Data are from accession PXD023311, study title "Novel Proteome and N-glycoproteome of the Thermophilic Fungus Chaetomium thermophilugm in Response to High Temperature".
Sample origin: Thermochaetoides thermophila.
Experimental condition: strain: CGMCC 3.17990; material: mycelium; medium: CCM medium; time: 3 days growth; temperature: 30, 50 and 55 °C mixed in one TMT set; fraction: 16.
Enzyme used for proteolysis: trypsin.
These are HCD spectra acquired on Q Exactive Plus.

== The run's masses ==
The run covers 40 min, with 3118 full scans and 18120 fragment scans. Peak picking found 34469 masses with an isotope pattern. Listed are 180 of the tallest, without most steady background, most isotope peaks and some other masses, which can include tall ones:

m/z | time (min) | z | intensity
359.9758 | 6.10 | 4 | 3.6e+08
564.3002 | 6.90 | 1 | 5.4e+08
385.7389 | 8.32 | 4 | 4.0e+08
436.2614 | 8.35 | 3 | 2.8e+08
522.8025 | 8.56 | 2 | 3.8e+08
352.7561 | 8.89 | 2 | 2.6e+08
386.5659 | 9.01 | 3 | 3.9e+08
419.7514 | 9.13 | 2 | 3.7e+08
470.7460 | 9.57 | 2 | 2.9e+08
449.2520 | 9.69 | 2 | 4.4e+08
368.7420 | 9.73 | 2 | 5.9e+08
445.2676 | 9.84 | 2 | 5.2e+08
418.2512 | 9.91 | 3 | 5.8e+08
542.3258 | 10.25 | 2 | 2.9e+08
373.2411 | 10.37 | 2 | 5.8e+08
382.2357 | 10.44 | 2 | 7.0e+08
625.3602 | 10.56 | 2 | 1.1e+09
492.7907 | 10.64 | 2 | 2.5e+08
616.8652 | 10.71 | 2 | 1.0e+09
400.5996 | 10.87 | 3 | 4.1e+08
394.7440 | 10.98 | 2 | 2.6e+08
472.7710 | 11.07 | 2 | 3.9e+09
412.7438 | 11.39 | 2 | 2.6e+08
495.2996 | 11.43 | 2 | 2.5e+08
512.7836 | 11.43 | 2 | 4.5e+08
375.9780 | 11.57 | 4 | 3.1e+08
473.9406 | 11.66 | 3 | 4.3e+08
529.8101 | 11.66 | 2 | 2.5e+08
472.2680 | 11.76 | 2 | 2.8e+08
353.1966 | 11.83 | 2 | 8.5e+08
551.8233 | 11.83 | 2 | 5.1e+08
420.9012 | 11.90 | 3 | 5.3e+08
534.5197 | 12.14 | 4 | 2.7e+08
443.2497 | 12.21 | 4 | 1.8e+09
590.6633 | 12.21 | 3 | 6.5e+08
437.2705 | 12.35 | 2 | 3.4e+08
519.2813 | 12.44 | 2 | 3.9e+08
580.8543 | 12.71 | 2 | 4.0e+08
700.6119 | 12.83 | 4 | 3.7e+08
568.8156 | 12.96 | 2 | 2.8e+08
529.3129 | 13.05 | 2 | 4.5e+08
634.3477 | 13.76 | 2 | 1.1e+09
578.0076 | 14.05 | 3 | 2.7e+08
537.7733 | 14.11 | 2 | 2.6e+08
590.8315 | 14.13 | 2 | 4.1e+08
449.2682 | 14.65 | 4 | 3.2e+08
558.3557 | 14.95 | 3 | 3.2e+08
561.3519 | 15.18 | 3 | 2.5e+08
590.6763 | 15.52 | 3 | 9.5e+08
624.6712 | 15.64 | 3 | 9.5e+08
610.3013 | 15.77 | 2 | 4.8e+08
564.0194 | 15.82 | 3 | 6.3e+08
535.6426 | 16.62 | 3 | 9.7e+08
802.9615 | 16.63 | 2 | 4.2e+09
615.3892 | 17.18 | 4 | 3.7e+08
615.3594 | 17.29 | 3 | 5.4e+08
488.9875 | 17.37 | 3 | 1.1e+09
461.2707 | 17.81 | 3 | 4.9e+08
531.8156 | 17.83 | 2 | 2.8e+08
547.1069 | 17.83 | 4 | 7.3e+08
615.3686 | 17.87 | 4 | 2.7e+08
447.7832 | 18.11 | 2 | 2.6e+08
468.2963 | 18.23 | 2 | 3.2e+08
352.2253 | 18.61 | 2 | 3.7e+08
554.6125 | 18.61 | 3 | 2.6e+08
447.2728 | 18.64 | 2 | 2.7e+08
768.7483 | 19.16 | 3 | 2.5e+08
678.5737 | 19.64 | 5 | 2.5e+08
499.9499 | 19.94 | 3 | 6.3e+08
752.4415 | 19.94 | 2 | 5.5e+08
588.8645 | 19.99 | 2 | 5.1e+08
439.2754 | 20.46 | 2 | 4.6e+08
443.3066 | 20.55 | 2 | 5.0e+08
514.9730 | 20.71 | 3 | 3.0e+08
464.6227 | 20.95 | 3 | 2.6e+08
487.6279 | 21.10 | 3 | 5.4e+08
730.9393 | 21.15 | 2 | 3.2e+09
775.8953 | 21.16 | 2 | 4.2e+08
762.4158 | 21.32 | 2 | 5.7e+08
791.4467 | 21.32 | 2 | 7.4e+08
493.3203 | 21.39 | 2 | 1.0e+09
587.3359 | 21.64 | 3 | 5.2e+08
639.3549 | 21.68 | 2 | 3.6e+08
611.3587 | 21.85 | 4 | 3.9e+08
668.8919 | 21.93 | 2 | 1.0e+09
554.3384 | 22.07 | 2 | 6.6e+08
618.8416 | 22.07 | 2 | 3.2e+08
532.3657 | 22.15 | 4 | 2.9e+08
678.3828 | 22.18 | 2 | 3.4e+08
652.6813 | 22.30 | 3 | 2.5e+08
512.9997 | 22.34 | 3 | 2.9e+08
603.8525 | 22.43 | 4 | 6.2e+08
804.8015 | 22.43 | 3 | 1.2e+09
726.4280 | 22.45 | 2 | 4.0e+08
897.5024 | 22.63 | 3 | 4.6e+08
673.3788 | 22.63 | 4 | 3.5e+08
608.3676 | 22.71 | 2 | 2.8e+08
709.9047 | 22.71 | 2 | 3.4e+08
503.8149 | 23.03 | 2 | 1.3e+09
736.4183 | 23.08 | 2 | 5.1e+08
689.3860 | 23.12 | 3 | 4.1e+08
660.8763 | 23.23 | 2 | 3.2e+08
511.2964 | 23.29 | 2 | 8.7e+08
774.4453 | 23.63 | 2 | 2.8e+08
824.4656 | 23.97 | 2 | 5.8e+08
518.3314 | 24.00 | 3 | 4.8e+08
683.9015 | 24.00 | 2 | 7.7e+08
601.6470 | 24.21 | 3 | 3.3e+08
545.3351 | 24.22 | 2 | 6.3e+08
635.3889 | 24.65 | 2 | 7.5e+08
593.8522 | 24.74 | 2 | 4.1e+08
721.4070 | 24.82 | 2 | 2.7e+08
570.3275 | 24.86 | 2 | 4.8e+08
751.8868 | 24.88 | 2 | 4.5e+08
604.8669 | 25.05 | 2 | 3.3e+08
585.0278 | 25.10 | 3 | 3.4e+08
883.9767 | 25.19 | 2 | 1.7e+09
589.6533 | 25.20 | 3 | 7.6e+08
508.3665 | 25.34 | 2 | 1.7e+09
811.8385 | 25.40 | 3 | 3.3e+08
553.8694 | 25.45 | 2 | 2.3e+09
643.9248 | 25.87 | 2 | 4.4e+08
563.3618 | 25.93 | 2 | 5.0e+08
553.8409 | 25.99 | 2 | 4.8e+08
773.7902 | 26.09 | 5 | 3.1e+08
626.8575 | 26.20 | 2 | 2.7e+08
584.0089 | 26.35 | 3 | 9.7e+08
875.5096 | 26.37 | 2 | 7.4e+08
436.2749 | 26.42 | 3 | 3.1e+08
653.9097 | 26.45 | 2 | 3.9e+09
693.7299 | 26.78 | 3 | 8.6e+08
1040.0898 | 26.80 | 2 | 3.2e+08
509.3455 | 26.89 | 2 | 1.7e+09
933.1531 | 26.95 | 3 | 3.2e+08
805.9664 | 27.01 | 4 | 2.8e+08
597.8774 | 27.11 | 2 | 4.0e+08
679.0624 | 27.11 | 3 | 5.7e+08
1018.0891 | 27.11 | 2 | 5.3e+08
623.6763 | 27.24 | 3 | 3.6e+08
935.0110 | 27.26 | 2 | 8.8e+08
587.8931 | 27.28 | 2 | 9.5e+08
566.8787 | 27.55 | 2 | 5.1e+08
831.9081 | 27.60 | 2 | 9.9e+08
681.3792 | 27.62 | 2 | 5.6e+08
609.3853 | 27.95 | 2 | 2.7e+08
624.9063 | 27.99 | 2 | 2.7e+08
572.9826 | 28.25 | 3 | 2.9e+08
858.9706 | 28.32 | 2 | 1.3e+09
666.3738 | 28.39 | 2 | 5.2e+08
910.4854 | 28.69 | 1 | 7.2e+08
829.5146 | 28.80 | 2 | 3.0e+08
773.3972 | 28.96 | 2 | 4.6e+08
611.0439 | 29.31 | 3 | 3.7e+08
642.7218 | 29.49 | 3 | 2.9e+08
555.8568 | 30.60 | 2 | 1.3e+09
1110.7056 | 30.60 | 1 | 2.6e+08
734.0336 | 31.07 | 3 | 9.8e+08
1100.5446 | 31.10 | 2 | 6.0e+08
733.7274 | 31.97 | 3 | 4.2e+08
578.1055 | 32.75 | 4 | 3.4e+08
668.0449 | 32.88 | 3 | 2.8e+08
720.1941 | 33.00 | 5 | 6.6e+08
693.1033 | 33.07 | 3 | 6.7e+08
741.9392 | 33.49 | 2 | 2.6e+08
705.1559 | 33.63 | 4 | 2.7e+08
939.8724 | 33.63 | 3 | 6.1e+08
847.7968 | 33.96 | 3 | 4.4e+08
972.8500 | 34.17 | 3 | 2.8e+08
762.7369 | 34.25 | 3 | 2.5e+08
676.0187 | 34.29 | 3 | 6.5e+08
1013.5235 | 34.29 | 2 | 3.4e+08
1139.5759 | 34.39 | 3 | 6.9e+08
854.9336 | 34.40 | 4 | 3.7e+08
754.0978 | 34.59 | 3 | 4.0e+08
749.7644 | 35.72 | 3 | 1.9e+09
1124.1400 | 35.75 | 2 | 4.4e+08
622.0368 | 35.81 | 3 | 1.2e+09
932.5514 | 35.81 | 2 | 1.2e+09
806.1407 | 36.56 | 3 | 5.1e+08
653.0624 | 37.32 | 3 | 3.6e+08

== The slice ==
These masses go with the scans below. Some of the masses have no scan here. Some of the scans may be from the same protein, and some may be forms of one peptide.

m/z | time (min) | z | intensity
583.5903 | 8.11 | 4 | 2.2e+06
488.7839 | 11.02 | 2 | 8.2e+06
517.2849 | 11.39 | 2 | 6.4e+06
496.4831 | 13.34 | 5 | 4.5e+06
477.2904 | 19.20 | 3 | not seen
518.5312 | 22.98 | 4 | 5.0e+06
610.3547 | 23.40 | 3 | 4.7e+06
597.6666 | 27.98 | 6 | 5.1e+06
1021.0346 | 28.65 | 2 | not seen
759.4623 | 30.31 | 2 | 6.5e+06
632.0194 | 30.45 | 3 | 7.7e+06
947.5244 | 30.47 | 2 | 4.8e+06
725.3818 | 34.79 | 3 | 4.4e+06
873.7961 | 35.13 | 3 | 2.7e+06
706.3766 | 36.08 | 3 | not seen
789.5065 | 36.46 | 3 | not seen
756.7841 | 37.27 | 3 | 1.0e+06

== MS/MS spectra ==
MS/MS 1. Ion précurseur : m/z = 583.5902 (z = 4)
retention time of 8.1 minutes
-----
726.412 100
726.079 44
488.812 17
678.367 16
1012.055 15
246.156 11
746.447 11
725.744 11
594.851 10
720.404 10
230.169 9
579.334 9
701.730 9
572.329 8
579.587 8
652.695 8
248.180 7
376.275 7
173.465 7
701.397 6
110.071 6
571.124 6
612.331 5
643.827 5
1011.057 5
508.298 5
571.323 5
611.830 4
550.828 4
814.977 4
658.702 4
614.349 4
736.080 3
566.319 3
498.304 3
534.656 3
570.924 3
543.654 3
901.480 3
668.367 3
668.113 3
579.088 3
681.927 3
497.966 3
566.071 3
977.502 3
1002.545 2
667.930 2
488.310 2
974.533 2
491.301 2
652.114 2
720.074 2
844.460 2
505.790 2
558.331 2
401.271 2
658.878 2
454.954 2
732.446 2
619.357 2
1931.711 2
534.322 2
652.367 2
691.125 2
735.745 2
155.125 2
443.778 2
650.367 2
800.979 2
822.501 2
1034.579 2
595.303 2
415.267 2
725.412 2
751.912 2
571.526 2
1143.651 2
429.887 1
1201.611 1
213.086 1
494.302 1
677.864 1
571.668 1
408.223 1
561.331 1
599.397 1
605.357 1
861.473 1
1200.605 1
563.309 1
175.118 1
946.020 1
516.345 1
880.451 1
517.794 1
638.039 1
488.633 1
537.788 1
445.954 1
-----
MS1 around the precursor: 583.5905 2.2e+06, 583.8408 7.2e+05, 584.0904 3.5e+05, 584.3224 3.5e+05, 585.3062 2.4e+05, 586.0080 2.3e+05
Annotated peaks: 488.81 y4²⁺ | 678.37 b9²⁺ | 246.16 y2²⁺ | 594.85 y6²⁺ | 230.17 cleaved tag | 579.33 precursor-NH3⁴⁺ | 572.33 b7²⁺ | 579.59 precursor-NH3⁴⁺ isotope | 652.70 b12³⁺ | 376.28 y1 | 508.30 b6²⁺ | 614.35 b11³⁺ | 579.09 precursor-H2O⁴⁺ | 491.30 y2 | 844.46 y11²⁺ | 658.88 y7²⁺ | 619.36 y3 | 443.78 b5²⁺ | 650.37 y7-NH3²⁺ | 415.27 b4²⁺ | 751.91 y9²⁺ | 1143.65 b7 | 571.67 b10³⁺ | 563.31 y11³⁺
Suggested sequence: (+229.16)-GK(+229.16)GQGEQPDK(+229.16)QDK(+229.16)
Assignment confidence: 99%
From: Uncharacterized protein (CTHT_0060180, G0SEY9, Chaetomium thermophilum)

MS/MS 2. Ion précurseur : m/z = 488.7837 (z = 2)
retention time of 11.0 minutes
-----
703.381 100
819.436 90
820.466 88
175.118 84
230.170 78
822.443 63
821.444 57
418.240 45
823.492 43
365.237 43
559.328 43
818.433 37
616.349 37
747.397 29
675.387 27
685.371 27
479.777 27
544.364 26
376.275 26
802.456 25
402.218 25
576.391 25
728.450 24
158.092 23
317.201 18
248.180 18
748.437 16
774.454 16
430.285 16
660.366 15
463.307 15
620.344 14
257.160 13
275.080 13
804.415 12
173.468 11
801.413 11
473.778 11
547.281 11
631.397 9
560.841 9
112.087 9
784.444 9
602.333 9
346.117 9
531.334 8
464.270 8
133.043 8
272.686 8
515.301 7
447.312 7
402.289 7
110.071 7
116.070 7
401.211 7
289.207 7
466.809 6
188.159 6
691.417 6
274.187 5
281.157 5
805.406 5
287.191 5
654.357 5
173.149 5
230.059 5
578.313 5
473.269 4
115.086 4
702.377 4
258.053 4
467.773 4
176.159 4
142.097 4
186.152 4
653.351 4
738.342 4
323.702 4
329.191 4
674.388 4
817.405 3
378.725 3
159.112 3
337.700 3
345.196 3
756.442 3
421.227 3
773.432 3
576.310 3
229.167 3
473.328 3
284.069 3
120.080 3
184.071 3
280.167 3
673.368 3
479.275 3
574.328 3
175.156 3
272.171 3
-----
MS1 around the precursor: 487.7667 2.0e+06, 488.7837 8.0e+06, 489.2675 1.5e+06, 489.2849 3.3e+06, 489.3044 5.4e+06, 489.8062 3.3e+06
Annotated peaks: 703.38 b5 | 175.12 y1 | 230.17 cleaved tag | 418.24 y4 | 559.33 b3 | 616.35 b4 | 675.39 a5 | 685.37 b5-H2O | 479.78 precursor-H2O²⁺ | 802.46 b6 | 158.09 y1-NH3 | 317.20 b1 | 774.45 a6 | 430.29 b2 | 660.37 y6 | 257.16 y2-NH3 | 547.28 y5 | 112.09 imm. R-NH3 | 784.44 b6-H2O | 531.33 a3 | 402.29 a2 | 401.21 y4-NH3 | 289.21 a1 | 274.19 y2
Suggested sequence: (+229.16)-SLEGSVR
Assignment confidence: 99%
From: DUF3500 domain-containing protein (CTHT_0059850, G0SEV6, Chaetomium thermophilum)

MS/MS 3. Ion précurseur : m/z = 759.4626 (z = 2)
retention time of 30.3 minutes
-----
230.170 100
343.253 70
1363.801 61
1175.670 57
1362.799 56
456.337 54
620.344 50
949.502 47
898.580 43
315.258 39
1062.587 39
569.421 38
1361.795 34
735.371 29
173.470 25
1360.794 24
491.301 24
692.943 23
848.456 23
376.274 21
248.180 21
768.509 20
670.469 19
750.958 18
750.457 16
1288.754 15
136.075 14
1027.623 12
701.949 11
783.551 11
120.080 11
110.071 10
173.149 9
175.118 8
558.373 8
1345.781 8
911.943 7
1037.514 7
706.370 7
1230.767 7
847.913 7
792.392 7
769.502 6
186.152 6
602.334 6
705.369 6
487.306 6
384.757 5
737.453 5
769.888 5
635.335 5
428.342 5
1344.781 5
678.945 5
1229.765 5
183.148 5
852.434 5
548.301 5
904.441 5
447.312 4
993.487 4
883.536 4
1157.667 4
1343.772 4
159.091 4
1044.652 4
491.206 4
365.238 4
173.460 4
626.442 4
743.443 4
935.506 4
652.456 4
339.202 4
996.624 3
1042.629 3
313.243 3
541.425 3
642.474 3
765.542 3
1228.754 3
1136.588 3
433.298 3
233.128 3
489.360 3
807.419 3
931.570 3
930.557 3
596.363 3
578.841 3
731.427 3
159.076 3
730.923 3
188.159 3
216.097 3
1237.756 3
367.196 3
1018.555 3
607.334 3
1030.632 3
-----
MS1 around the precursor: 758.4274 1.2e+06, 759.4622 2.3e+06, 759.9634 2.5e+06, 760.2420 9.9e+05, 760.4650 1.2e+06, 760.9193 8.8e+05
Annotated peaks: 230.17 cleaved tag | 343.25 b1 | 1175.67 y8 | 456.34 b2 | 620.34 y3 | 949.50 y6 | 898.58 b6 | 315.26 a1 | 1062.59 y7 | 569.42 b3 | 735.37 y4 | 491.30 y2 | 692.94 b8²⁺ | 848.46 y5 | 670.47 b4 | 750.96 precursor-H2O²⁺ isotope | 750.46 precursor-H2O²⁺ | 1027.62 b7 | 783.55 b5 | 602.33 y3-H2O | 487.31 int. EK(+229.16) | 428.34 a2 | 1157.67 y8-H2O | 652.46 b4-H2O | 541.43 a3 | 642.47 a4 | 765.54 b5-H2O
Suggested sequence: (+229.16)-ILLTLDEK(+229.16)D
Assignment confidence: 99%
From: 40S ribosomal protein s9-like protein (CTHT_0011770, G0S0Z4, Chaetomium thermophilum)

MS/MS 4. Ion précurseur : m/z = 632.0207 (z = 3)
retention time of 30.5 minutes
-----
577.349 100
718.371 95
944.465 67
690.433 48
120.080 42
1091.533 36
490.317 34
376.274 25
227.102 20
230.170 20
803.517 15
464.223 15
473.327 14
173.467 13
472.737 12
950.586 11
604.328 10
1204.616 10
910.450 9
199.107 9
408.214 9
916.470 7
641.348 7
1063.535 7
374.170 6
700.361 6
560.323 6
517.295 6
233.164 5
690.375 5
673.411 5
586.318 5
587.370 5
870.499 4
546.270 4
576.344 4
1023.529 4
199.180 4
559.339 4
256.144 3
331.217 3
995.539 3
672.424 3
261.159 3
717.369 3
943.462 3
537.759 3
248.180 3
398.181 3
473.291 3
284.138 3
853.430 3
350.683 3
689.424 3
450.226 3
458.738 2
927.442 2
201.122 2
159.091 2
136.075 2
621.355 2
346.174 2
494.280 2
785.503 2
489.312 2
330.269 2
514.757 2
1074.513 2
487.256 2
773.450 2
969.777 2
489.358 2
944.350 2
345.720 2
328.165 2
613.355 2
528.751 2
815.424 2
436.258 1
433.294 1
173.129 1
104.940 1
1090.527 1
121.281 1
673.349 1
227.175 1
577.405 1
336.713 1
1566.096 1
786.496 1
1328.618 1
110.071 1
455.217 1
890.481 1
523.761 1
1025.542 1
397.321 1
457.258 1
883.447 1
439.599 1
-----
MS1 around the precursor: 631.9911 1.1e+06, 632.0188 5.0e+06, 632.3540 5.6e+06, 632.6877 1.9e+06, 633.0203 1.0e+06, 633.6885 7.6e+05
Annotated peaks: 577.35 y3 | 718.37 b4 | 944.47 b6 | 690.43 y4 | 120.08 imm. F | 1091.53 b7 | 490.32 y2 | 376.27 y1 | 227.10 int. PE | 230.17 cleaved tag | 803.52 y5 | 950.59 y6 | 604.33 b3 | 1204.62 b8 | 199.11 int. PE-CO | 916.47 a6 | 1063.54 a7 | 374.17 int. PEF | 700.36 b4-H2O | 560.32 y3-NH3 | 517.30 b2 | 233.16 int. FL-CO | 690.38 a4 | 673.41 y4-NH3 | 586.32 b3-H2O | 199.18 int. LL-CO | 559.34 y3-H2O | 331.22 b1 | 672.42 y4-H2O | 261.16 int. FL | 473.29 y2-NH3 | 927.44 b6-NH3 | 201.12 int. LS | 159.09 imm. W | 785.50 y5-H2O | 1074.51 b7-NH3 | 487.26 int. PEFL | 345.72 y4²⁺ | 815.42 b5 | 173.13 int. LS-CO | 227.18 int. LL | 336.71 y4-H2O²⁺ | 786.50 y5-NH3
Suggested sequence: (+229.16)-TWSNPEFLLSNK(+229.16)
Assignment confidence: 99%
From: DUF3500 domain-containing protein (CTHT_0059850, G0SEV6, Chaetomium thermophilum)

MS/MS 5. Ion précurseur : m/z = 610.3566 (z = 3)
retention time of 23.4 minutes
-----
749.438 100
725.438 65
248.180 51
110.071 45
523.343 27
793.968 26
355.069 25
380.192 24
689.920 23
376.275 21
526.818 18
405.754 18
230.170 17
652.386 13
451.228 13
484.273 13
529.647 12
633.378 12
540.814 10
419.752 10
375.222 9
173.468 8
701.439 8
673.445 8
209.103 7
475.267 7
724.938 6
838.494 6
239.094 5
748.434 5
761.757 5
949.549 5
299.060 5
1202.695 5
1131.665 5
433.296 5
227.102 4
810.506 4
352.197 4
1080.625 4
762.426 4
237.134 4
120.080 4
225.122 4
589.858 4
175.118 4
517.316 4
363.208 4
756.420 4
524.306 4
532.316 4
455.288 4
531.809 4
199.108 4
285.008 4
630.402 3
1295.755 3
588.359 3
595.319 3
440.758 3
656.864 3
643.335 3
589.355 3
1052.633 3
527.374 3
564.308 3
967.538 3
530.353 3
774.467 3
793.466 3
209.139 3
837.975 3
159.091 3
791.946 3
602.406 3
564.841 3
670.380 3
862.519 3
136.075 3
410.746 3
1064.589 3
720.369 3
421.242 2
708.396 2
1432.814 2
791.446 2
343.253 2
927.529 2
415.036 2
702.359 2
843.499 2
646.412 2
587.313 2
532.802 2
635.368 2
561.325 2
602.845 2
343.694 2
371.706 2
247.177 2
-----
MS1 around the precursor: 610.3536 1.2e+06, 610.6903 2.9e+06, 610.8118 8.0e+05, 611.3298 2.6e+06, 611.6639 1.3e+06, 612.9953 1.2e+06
Annotated peaks: 749.44 y4 | 110.07 imm. H | 380.19 int. LHE | 376.28 y1 | 230.17 cleaved tag | 484.27 b6²⁺ | 540.81 b7²⁺ | 419.75 b5²⁺ | 375.22 y4²⁺ | 701.44 b4 | 673.45 a4 | 475.27 b6-H2O²⁺ | 838.49 b5 | 1080.63 b7 | 756.42 y10-NH3²⁺ | 532.32 b7-H2O²⁺ isotope | 531.81 b7-H2O²⁺ | 588.36 b3 | 1052.63 a7 | 967.54 b6 | 862.52 y5 | 410.75 b5-H2O²⁺
Suggested sequence: (+229.16)-ARMLHELLMEK(+229.16)
Assignment confidence: 85%
Not ruled out: other - 15%
From: Uncharacterized protein (CTHT_0002480, G0RZC5, Chaetomium thermophilum)

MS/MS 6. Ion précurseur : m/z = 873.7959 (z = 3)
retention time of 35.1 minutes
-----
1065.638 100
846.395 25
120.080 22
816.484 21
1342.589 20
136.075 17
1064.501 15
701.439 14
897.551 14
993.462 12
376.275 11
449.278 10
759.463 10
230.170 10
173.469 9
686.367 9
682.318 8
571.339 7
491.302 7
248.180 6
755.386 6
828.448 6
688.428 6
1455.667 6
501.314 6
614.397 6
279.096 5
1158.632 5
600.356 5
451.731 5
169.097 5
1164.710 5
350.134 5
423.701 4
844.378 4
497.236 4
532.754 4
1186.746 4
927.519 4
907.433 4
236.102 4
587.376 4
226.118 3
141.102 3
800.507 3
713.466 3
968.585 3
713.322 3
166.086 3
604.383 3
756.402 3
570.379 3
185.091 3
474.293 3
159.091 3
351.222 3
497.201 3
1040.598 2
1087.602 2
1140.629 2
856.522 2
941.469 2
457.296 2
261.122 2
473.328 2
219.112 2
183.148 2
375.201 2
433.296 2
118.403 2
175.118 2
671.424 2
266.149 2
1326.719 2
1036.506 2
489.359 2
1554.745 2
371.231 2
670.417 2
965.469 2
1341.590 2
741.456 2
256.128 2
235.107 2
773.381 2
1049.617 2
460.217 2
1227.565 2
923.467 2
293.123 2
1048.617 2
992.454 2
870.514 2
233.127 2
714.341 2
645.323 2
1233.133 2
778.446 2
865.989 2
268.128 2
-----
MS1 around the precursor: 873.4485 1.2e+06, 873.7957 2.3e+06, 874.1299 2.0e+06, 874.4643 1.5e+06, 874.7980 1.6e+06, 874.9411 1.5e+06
Annotated peaks: 1065.64 y11 | 846.40 b5 | 120.08 imm. F | 1342.59 b9 | 136.08 imm. Y | 1064.50 b7 | 897.55 y9 | 993.46 b6 | 449.28 y9²⁺ | 230.17 cleaved tag | 686.37 b4 | 571.34 b3 | 1455.67 b10 | 501.31 y5 | 614.40 y6 | 279.10 int. YD | 169.10 int. PA | 1164.71 y12 | 350.13 int. AYD | 141.10 int. PA-CO | 713.47 y7 | 968.59 y10 | 185.09 int. PS | 497.20 int. FAYD | 457.30 b2 | 219.11 int. FA | 175.12 y1 | 266.15 int. PAP | 1036.51 a7 | 1554.75 b11 | 371.23 int. SVLA | 965.47 a6 | 256.13 int. APS | 235.11 int. AY | 1049.62 y11-NH3 isotope | 1227.57 b8 | 1048.62 y11-NH3 | 778.45 y15²⁺
Suggested sequence: (+229.16)-NLNN(+0.98)C(+57.02)FAYDLVPAPSVLAAALR
Assignment confidence: 95%
From: Cytochrome c oxidase subunit 6, mitochondrial (CTHT_0028390, G0S7J7, Chaetomium thermophilum)

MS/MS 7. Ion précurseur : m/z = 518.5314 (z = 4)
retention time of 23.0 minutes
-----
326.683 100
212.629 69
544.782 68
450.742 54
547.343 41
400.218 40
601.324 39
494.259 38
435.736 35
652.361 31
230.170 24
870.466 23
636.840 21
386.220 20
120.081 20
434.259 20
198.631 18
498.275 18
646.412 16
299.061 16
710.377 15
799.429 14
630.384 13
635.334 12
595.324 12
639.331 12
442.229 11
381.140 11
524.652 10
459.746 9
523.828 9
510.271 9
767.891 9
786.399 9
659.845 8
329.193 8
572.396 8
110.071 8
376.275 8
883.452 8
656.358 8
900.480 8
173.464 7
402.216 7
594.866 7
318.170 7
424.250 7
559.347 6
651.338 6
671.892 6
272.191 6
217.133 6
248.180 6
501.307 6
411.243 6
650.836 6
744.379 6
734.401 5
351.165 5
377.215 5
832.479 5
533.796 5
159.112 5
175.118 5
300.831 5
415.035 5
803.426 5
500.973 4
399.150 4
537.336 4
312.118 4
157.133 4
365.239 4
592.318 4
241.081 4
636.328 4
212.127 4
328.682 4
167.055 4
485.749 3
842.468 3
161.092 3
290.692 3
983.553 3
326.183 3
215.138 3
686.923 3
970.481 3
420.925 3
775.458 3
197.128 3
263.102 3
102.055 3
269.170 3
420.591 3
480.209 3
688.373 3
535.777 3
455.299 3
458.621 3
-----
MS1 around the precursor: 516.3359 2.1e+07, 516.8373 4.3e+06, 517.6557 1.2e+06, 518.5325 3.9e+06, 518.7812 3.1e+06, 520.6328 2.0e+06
Annotated peaks: 326.68 b3²⁺ | 212.63 b1²⁺ | 544.78 y11²⁺ | 450.74 y9²⁺ | 400.22 b4²⁺ | 601.32 y12²⁺ | 494.26 y10²⁺ | 435.74 b5²⁺ | 652.36 b3 | 230.17 cleaved tag | 870.47 b5 | 636.84 y13²⁺ | 120.08 imm. F | 710.38 y14²⁺ | 799.43 b4 | 639.33 y7-NH3 | 442.23 y9-NH3²⁺ | 767.89 y15²⁺ | 786.40 y8-NH3 | 329.19 y3 | 110.07 imm. H | 883.45 y9-NH3 | 656.36 y7 | 900.48 y9 | 402.22 y8²⁺ | 424.25 b1 | 533.80 b7-H2O²⁺ | 175.12 y1 | 300.83 y9³⁺ | 803.43 y8 | 537.34 b2 | 592.32 y12-H2O²⁺ | 328.68 y7²⁺ | 485.75 y10-NH3²⁺ | 842.47 a5 | 983.55 b6 | 215.14 int. LT | 970.48 y10-NH3 | 197.13 int. LT-H2O | 263.10 int. DF | 269.17 b2²⁺ | 535.78 y11-H2O²⁺
Suggested sequence: (+229.16)-H(+57.02)IDFALTSPFGGGRPGR
Assignment confidence: 90%
From: 40S ribosomal protein s9-like protein (CTHT_0011770, G0S0Z4, Chaetomium thermophilum)

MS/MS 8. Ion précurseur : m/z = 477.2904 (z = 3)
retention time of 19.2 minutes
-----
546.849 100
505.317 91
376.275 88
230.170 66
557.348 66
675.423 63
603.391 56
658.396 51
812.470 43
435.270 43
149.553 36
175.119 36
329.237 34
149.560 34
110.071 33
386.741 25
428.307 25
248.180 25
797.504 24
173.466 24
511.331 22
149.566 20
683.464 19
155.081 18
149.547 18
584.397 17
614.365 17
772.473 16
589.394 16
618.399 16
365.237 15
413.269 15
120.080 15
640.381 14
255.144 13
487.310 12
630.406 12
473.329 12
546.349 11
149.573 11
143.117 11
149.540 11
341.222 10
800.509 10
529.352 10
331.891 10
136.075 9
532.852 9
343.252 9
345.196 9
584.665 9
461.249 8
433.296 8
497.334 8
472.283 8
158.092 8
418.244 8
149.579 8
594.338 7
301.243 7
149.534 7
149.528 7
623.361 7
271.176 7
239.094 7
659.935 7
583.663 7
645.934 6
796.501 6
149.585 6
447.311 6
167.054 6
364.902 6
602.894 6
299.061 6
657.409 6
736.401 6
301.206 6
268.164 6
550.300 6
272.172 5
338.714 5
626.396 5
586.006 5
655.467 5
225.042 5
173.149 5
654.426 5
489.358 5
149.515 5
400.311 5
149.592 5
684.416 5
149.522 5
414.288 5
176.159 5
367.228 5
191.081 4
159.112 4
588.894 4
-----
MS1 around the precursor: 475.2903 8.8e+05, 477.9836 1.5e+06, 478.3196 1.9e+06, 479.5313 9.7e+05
Annotated peaks: 505.32 y2 | 376.28 y1 | 230.17 cleaved tag | 557.35 b3 | 675.42 y4 | 658.40 b4 | 812.47 b6 | 329.24 b1 | 386.74 y5²⁺ | 428.31 b2 | 772.47 y5 | 618.40 y3 | 640.38 b4-H2O | 487.31 y2-H2O | 529.35 a3 | 301.24 a1 | 657.41 y4-H2O | 268.16 int. PGL | 400.31 a2
Suggested sequence: (+229.16)-VVETPGLEK(+229.16)
Assignment confidence: 90%
From: Plasma membrane channel protein (CTHT_0032840, G0S5G1, Chaetomium thermophilum)

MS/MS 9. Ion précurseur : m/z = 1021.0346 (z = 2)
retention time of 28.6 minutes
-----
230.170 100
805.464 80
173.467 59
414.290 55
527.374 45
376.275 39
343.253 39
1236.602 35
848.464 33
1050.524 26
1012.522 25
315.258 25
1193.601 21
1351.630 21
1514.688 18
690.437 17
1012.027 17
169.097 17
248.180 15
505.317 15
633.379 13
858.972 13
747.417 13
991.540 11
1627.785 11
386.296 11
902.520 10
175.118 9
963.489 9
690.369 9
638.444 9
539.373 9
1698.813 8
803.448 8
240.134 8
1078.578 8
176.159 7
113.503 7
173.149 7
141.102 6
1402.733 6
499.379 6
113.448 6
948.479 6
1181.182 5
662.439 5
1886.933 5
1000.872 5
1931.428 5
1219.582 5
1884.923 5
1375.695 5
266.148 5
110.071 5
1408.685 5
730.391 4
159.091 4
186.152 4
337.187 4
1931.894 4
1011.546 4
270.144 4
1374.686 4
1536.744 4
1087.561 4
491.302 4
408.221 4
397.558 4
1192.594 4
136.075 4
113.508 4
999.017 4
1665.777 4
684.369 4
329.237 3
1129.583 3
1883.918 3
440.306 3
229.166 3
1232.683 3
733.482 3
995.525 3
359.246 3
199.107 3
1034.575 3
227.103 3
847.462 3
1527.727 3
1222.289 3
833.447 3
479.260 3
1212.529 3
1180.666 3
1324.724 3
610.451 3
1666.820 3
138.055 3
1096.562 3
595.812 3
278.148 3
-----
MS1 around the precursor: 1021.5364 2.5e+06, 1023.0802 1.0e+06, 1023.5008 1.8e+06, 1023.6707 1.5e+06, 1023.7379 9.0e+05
Annotated peaks: 230.17 cleaved tag | 805.46 b5 | 414.29 b2 | 527.37 b3 | 376.28 y1 | 343.25 b1 | 1236.60 y8 | 848.46 y5 | 1050.52 y7 | 1012.52 precursor-NH3²⁺ | 315.26 a1 | 1193.60 b8 | 1351.63 y9 | 1514.69 y10 | 690.44 b4 | 1012.03 precursor-H2O²⁺ | 505.32 y2 | 633.38 y3 | 747.42 y4 | 991.54 b6 | 1627.79 y11 | 386.30 a2 | 963.49 y6 | 1698.81 y12 | 1078.58 b7 | 499.38 a3 | 662.44 a4 | 1219.58 y8-NH3 | 1408.69 b10 | 730.39 y4-NH3 | 159.09 imm. W | 1536.74 b11 | 136.08 imm. Y | 1665.78 b12 | 359.25 y1-NH3
Suggested sequence: (+229.16)-LALYDWSDTNQEK(+229.16)
Assignment confidence: 99%
From: WD40 repeat-containing protein (CTHT_0054880, G0SBV0, Chaetomium thermophilum)

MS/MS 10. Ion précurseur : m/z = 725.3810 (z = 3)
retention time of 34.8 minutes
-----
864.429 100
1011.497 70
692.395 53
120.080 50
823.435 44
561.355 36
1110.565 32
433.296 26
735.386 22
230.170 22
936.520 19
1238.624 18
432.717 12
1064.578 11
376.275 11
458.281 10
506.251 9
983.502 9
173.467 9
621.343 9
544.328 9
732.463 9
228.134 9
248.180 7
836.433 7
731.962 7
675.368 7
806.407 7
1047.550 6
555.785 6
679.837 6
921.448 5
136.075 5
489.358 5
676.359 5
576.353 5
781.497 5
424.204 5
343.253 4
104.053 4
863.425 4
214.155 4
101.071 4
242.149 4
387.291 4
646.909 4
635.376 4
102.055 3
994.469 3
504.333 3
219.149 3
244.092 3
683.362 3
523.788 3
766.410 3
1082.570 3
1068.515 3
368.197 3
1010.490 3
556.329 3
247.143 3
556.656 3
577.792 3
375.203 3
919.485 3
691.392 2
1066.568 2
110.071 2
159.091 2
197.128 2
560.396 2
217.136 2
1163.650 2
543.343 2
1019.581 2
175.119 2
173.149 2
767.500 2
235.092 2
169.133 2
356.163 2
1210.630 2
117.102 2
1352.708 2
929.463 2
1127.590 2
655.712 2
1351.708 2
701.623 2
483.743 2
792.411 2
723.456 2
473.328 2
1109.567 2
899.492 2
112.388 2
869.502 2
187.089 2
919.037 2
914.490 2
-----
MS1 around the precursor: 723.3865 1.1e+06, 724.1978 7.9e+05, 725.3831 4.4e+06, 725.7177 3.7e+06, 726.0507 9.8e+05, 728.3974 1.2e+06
Annotated peaks: no assignments
Suggested sequence: unknown

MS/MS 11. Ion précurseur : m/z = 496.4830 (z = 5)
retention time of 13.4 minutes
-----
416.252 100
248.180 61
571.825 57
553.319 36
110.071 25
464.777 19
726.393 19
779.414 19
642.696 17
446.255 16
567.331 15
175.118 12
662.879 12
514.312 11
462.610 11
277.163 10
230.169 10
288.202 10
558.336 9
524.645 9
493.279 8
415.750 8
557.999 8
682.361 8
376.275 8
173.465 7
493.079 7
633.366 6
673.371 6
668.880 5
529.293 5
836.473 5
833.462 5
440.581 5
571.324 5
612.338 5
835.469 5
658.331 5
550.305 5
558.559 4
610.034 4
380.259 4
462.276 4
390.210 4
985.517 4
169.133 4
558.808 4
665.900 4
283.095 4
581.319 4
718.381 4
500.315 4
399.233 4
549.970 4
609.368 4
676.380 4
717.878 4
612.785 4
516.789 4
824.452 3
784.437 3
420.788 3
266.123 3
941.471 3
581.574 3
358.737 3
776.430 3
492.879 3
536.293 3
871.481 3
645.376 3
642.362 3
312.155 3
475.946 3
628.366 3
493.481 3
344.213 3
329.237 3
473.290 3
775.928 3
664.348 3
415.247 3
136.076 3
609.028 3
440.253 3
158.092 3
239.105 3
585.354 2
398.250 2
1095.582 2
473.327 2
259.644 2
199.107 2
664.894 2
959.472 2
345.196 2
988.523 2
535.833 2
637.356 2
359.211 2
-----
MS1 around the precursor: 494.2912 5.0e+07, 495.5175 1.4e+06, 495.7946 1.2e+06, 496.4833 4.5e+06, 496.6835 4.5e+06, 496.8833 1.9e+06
Annotated peaks: no assignments
Suggested sequence: no peptide assigned

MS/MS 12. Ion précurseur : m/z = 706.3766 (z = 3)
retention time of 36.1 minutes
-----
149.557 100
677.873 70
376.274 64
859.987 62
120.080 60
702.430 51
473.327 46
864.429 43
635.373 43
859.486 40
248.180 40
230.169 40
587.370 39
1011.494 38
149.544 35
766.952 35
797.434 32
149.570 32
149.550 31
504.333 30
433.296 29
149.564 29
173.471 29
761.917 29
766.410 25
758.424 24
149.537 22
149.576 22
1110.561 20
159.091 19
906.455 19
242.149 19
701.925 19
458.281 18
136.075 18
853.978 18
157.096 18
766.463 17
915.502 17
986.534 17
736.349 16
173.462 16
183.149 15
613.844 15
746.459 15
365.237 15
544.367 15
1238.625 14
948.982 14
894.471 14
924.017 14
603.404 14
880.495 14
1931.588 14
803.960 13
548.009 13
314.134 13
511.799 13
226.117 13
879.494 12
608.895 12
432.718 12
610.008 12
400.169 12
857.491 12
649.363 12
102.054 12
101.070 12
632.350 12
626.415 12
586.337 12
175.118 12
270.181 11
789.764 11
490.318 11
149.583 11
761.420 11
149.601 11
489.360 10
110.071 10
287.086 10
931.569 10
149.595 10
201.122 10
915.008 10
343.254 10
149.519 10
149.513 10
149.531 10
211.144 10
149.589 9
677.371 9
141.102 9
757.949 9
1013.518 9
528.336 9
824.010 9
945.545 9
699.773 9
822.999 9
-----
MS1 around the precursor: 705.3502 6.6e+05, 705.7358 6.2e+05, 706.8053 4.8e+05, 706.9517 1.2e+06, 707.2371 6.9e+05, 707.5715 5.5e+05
Annotated peaks: 376.27 y1 | 120.08 imm. F | 864.43 b5 | 635.37 y3 | 230.17 cleaved tag | 1011.49 b6 | 504.33 y2 | 766.41 y4 | 1110.56 b7 | 458.28 b2 | 136.08 imm. Y | 1238.63 b8 | 880.50 y5 isotope | 879.49 y5 | 102.05 imm. E | 101.07 imm. Q | 343.25 b1
Suggested sequence: (+229.16)-IDYNEFVQLMMQK(+229.16)
Assignment confidence: 99%
From: Calmodulin (CTHT_0067840, G0SGW8, Chaetomium thermophilum)

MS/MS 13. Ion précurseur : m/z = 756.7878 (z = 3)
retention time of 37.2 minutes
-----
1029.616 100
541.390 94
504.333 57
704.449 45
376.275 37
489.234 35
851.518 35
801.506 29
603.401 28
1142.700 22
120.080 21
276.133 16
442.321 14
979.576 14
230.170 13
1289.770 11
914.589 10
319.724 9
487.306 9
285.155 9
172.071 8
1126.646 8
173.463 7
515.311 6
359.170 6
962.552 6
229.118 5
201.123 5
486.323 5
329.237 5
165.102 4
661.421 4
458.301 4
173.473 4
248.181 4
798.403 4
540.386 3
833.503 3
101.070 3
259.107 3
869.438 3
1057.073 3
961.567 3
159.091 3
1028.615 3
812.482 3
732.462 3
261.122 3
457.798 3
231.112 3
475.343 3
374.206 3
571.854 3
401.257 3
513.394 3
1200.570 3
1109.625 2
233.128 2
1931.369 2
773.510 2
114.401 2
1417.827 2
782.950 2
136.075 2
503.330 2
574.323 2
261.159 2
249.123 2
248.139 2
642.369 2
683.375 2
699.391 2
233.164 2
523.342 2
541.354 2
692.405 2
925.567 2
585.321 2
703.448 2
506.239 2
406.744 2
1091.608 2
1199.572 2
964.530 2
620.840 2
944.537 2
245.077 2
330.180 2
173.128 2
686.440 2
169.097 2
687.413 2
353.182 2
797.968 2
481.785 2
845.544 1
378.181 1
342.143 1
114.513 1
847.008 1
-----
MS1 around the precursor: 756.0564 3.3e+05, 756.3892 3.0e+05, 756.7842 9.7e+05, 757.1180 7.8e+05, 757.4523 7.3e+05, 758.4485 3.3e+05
Annotated peaks: 1029.62 b7 | 541.39 b3 | 504.33 y2 | 704.45 y4 | 376.28 y1 | 489.23 int. PYLD | 851.52 y5 | 801.51 b5 | 603.40 y3 | 1142.70 b8 | 120.08 imm. F | 276.13 int. FQ | 442.32 b2 | 979.58 y6 | 230.17 cleaved tag | 1289.77 b9 | 914.59 b6 | 487.31 y2-NH3 | 1126.65 y7 | 962.55 y6-NH3 | 229.12 int. LD | 201.12 int. TV | 486.32 y2-H2O | 329.24 b1 | 833.50 y5-H2O | 101.07 imm. Q | 961.57 y6-H2O | 261.12 int. PY | 231.11 int. FT-H2O | 374.21 int. PYL | 513.39 a3 | 1109.63 y7-NH3 | 233.13 int. PY-CO | 773.51 a5 | 1417.83 b10 | 136.08 imm. Y | 261.16 int. IF | 249.12 int. FT | 248.14 int. FQ-CO | 233.16 int. IF-CO | 173.13 int. TV-CO | 686.44 y4-H2O
Suggested sequence: (+229.16)-VLVPYLDIFQFTVQK(+229.16)
Assignment confidence: 90%
From: Plasma membrane channel protein (CTHT_0032840, G0S5G1, Chaetomium thermophilum)

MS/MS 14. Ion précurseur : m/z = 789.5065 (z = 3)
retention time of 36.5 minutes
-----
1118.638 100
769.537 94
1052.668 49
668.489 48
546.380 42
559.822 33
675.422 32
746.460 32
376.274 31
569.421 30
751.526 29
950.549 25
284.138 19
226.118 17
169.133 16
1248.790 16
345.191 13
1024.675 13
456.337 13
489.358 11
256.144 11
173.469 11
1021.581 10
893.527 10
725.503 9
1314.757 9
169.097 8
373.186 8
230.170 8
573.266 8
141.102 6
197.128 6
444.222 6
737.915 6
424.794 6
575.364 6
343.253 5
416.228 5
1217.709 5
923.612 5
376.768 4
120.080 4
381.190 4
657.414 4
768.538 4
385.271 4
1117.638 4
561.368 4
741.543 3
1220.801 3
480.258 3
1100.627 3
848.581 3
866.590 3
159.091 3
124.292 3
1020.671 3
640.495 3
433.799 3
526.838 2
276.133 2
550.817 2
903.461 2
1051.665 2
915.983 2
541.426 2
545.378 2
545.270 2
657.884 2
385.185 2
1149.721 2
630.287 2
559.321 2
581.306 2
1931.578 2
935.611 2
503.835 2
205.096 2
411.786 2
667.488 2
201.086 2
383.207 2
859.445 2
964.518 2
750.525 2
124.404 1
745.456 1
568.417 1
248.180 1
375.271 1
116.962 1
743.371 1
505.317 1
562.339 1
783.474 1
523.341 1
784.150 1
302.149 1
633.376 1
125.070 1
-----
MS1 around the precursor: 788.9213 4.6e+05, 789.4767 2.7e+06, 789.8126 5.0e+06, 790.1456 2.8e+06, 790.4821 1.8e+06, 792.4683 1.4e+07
Annotated peaks: no assignments
Suggested sequence: not identified
Part of the spectrum fits: (+229.16)-LLLVTPWPVPAGFAEGLK(+229.16), charge 3, m/z 789.48; its peaks: 376.27 y1 | 456.34 b2 | 489.36 y2 | 546.38 y3 | 569.42 b3 | 668.49 b4 | 675.42 y4 | 746.46 y5 | 769.54 b5 | 866.59 b6 | 893.53 y6 | 950.55 y7 | 1021.58 y8 | 1052.67 b7 | 1118.64 y9 | 1149.72 b8 | 1217.71 y10 | 1248.79 b9 | 1314.76 y11

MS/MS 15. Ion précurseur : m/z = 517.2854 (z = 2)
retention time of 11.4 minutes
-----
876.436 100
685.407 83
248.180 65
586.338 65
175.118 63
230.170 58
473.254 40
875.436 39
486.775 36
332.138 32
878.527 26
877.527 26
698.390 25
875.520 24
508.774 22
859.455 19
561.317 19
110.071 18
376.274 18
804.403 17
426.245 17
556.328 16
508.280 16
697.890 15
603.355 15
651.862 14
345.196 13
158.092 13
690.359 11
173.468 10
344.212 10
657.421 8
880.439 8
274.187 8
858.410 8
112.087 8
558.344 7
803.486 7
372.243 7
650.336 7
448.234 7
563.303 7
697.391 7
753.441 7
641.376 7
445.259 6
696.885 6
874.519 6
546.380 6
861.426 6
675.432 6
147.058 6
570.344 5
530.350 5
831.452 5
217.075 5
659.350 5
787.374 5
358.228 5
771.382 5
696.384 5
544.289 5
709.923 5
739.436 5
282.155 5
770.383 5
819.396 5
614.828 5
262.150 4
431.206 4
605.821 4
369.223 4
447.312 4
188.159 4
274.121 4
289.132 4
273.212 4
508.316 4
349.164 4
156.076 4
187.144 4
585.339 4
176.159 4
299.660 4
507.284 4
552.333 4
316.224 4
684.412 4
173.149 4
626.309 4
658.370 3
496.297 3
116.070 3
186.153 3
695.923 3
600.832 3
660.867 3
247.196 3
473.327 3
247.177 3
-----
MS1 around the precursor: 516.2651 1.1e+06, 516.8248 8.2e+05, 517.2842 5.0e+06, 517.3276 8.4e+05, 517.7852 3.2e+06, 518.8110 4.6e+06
Annotated peaks: no assignments
Suggested sequence: no reliable match

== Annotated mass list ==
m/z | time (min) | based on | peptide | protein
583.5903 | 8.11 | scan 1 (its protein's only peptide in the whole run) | (+229.16)-GK(+229.16)GQGEQPDK(+229.16)QDK(+229.16) | Uncharacterized protein (G0SEY9) (rests on one peptide)
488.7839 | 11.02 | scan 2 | (+229.16)-SLEGSVR | DUF3500 domain-containing protein (G0SEV6)
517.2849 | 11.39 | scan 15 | unknown | -
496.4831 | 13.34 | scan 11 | unknown | -
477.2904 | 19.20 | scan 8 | (+229.16)-VVETPGLEK(+229.16) | Plasma membrane channel protein (G0S5G1)
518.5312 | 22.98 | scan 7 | (+229.16)-H(+57.02)IDFALTSPFGGGRPGR | 40S ribosomal protein s9-like protein (G0S0Z4)
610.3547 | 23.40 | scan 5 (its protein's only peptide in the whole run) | (+229.16)-ARMLHELLMEK(+229.16) | Uncharacterized protein (G0RZC5) (rests on one peptide)
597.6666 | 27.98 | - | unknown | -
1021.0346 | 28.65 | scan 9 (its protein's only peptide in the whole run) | (+229.16)-LALYDWSDTNQEK(+229.16) | WD40 repeat-containing protein (G0SBV0) (rests on one peptide)
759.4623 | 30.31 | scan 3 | (+229.16)-ILLTLDEK(+229.16)D | 40S ribosomal protein s9-like protein (G0S0Z4)
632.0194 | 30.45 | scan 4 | (+229.16)-TWSNPEFLLSNK(+229.16) | DUF3500 domain-containing protein (G0SEV6)
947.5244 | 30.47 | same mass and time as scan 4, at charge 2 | (+229.16)-TWSNPEFLLSNK(+229.16) | DUF3500 domain-containing protein (G0SEV6)
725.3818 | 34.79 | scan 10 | unknown | -
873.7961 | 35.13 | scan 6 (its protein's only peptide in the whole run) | (+229.16)-NLNN(+0.98)C(+57.02)FAYDLVPAPSVLAAALR | Cytochrome c oxidase subunit 6, mitochondrial (G0S7J7) (rests on one peptide)
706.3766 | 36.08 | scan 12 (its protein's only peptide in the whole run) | (+229.16)-IDYNEFVQLMMQK(+229.16) | Calmodulin (G0SGW8) (rests on one peptide)
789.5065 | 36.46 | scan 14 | unknown | -
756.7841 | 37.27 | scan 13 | (+229.16)-VLVPYLDIFQFTVQK(+229.16) | Plasma membrane channel protein (G0S5G1)

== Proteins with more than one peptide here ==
- Scans 2 and 4: 2 peptides of DUF3500 domain-containing protein (CTHT_0059850, G0SEV6, Chaetomium thermophilum). These scans cover residues 116-127 and 255-261 of its 425 residues.
- Scans 3 and 7: 2 peptides of 40S ribosomal protein s9-like protein (CTHT_0011770, G0S0Z4, Chaetomium thermophilum). These scans cover residues 56-64 and 153-169 of its 190 residues.
- Scans 8 and 13: 2 peptides of Plasma membrane channel protein (CTHT_0032840, G0S5G1, Chaetomium thermophilum). These scans cover residues 410-424 and 648-656 of its 743 residues.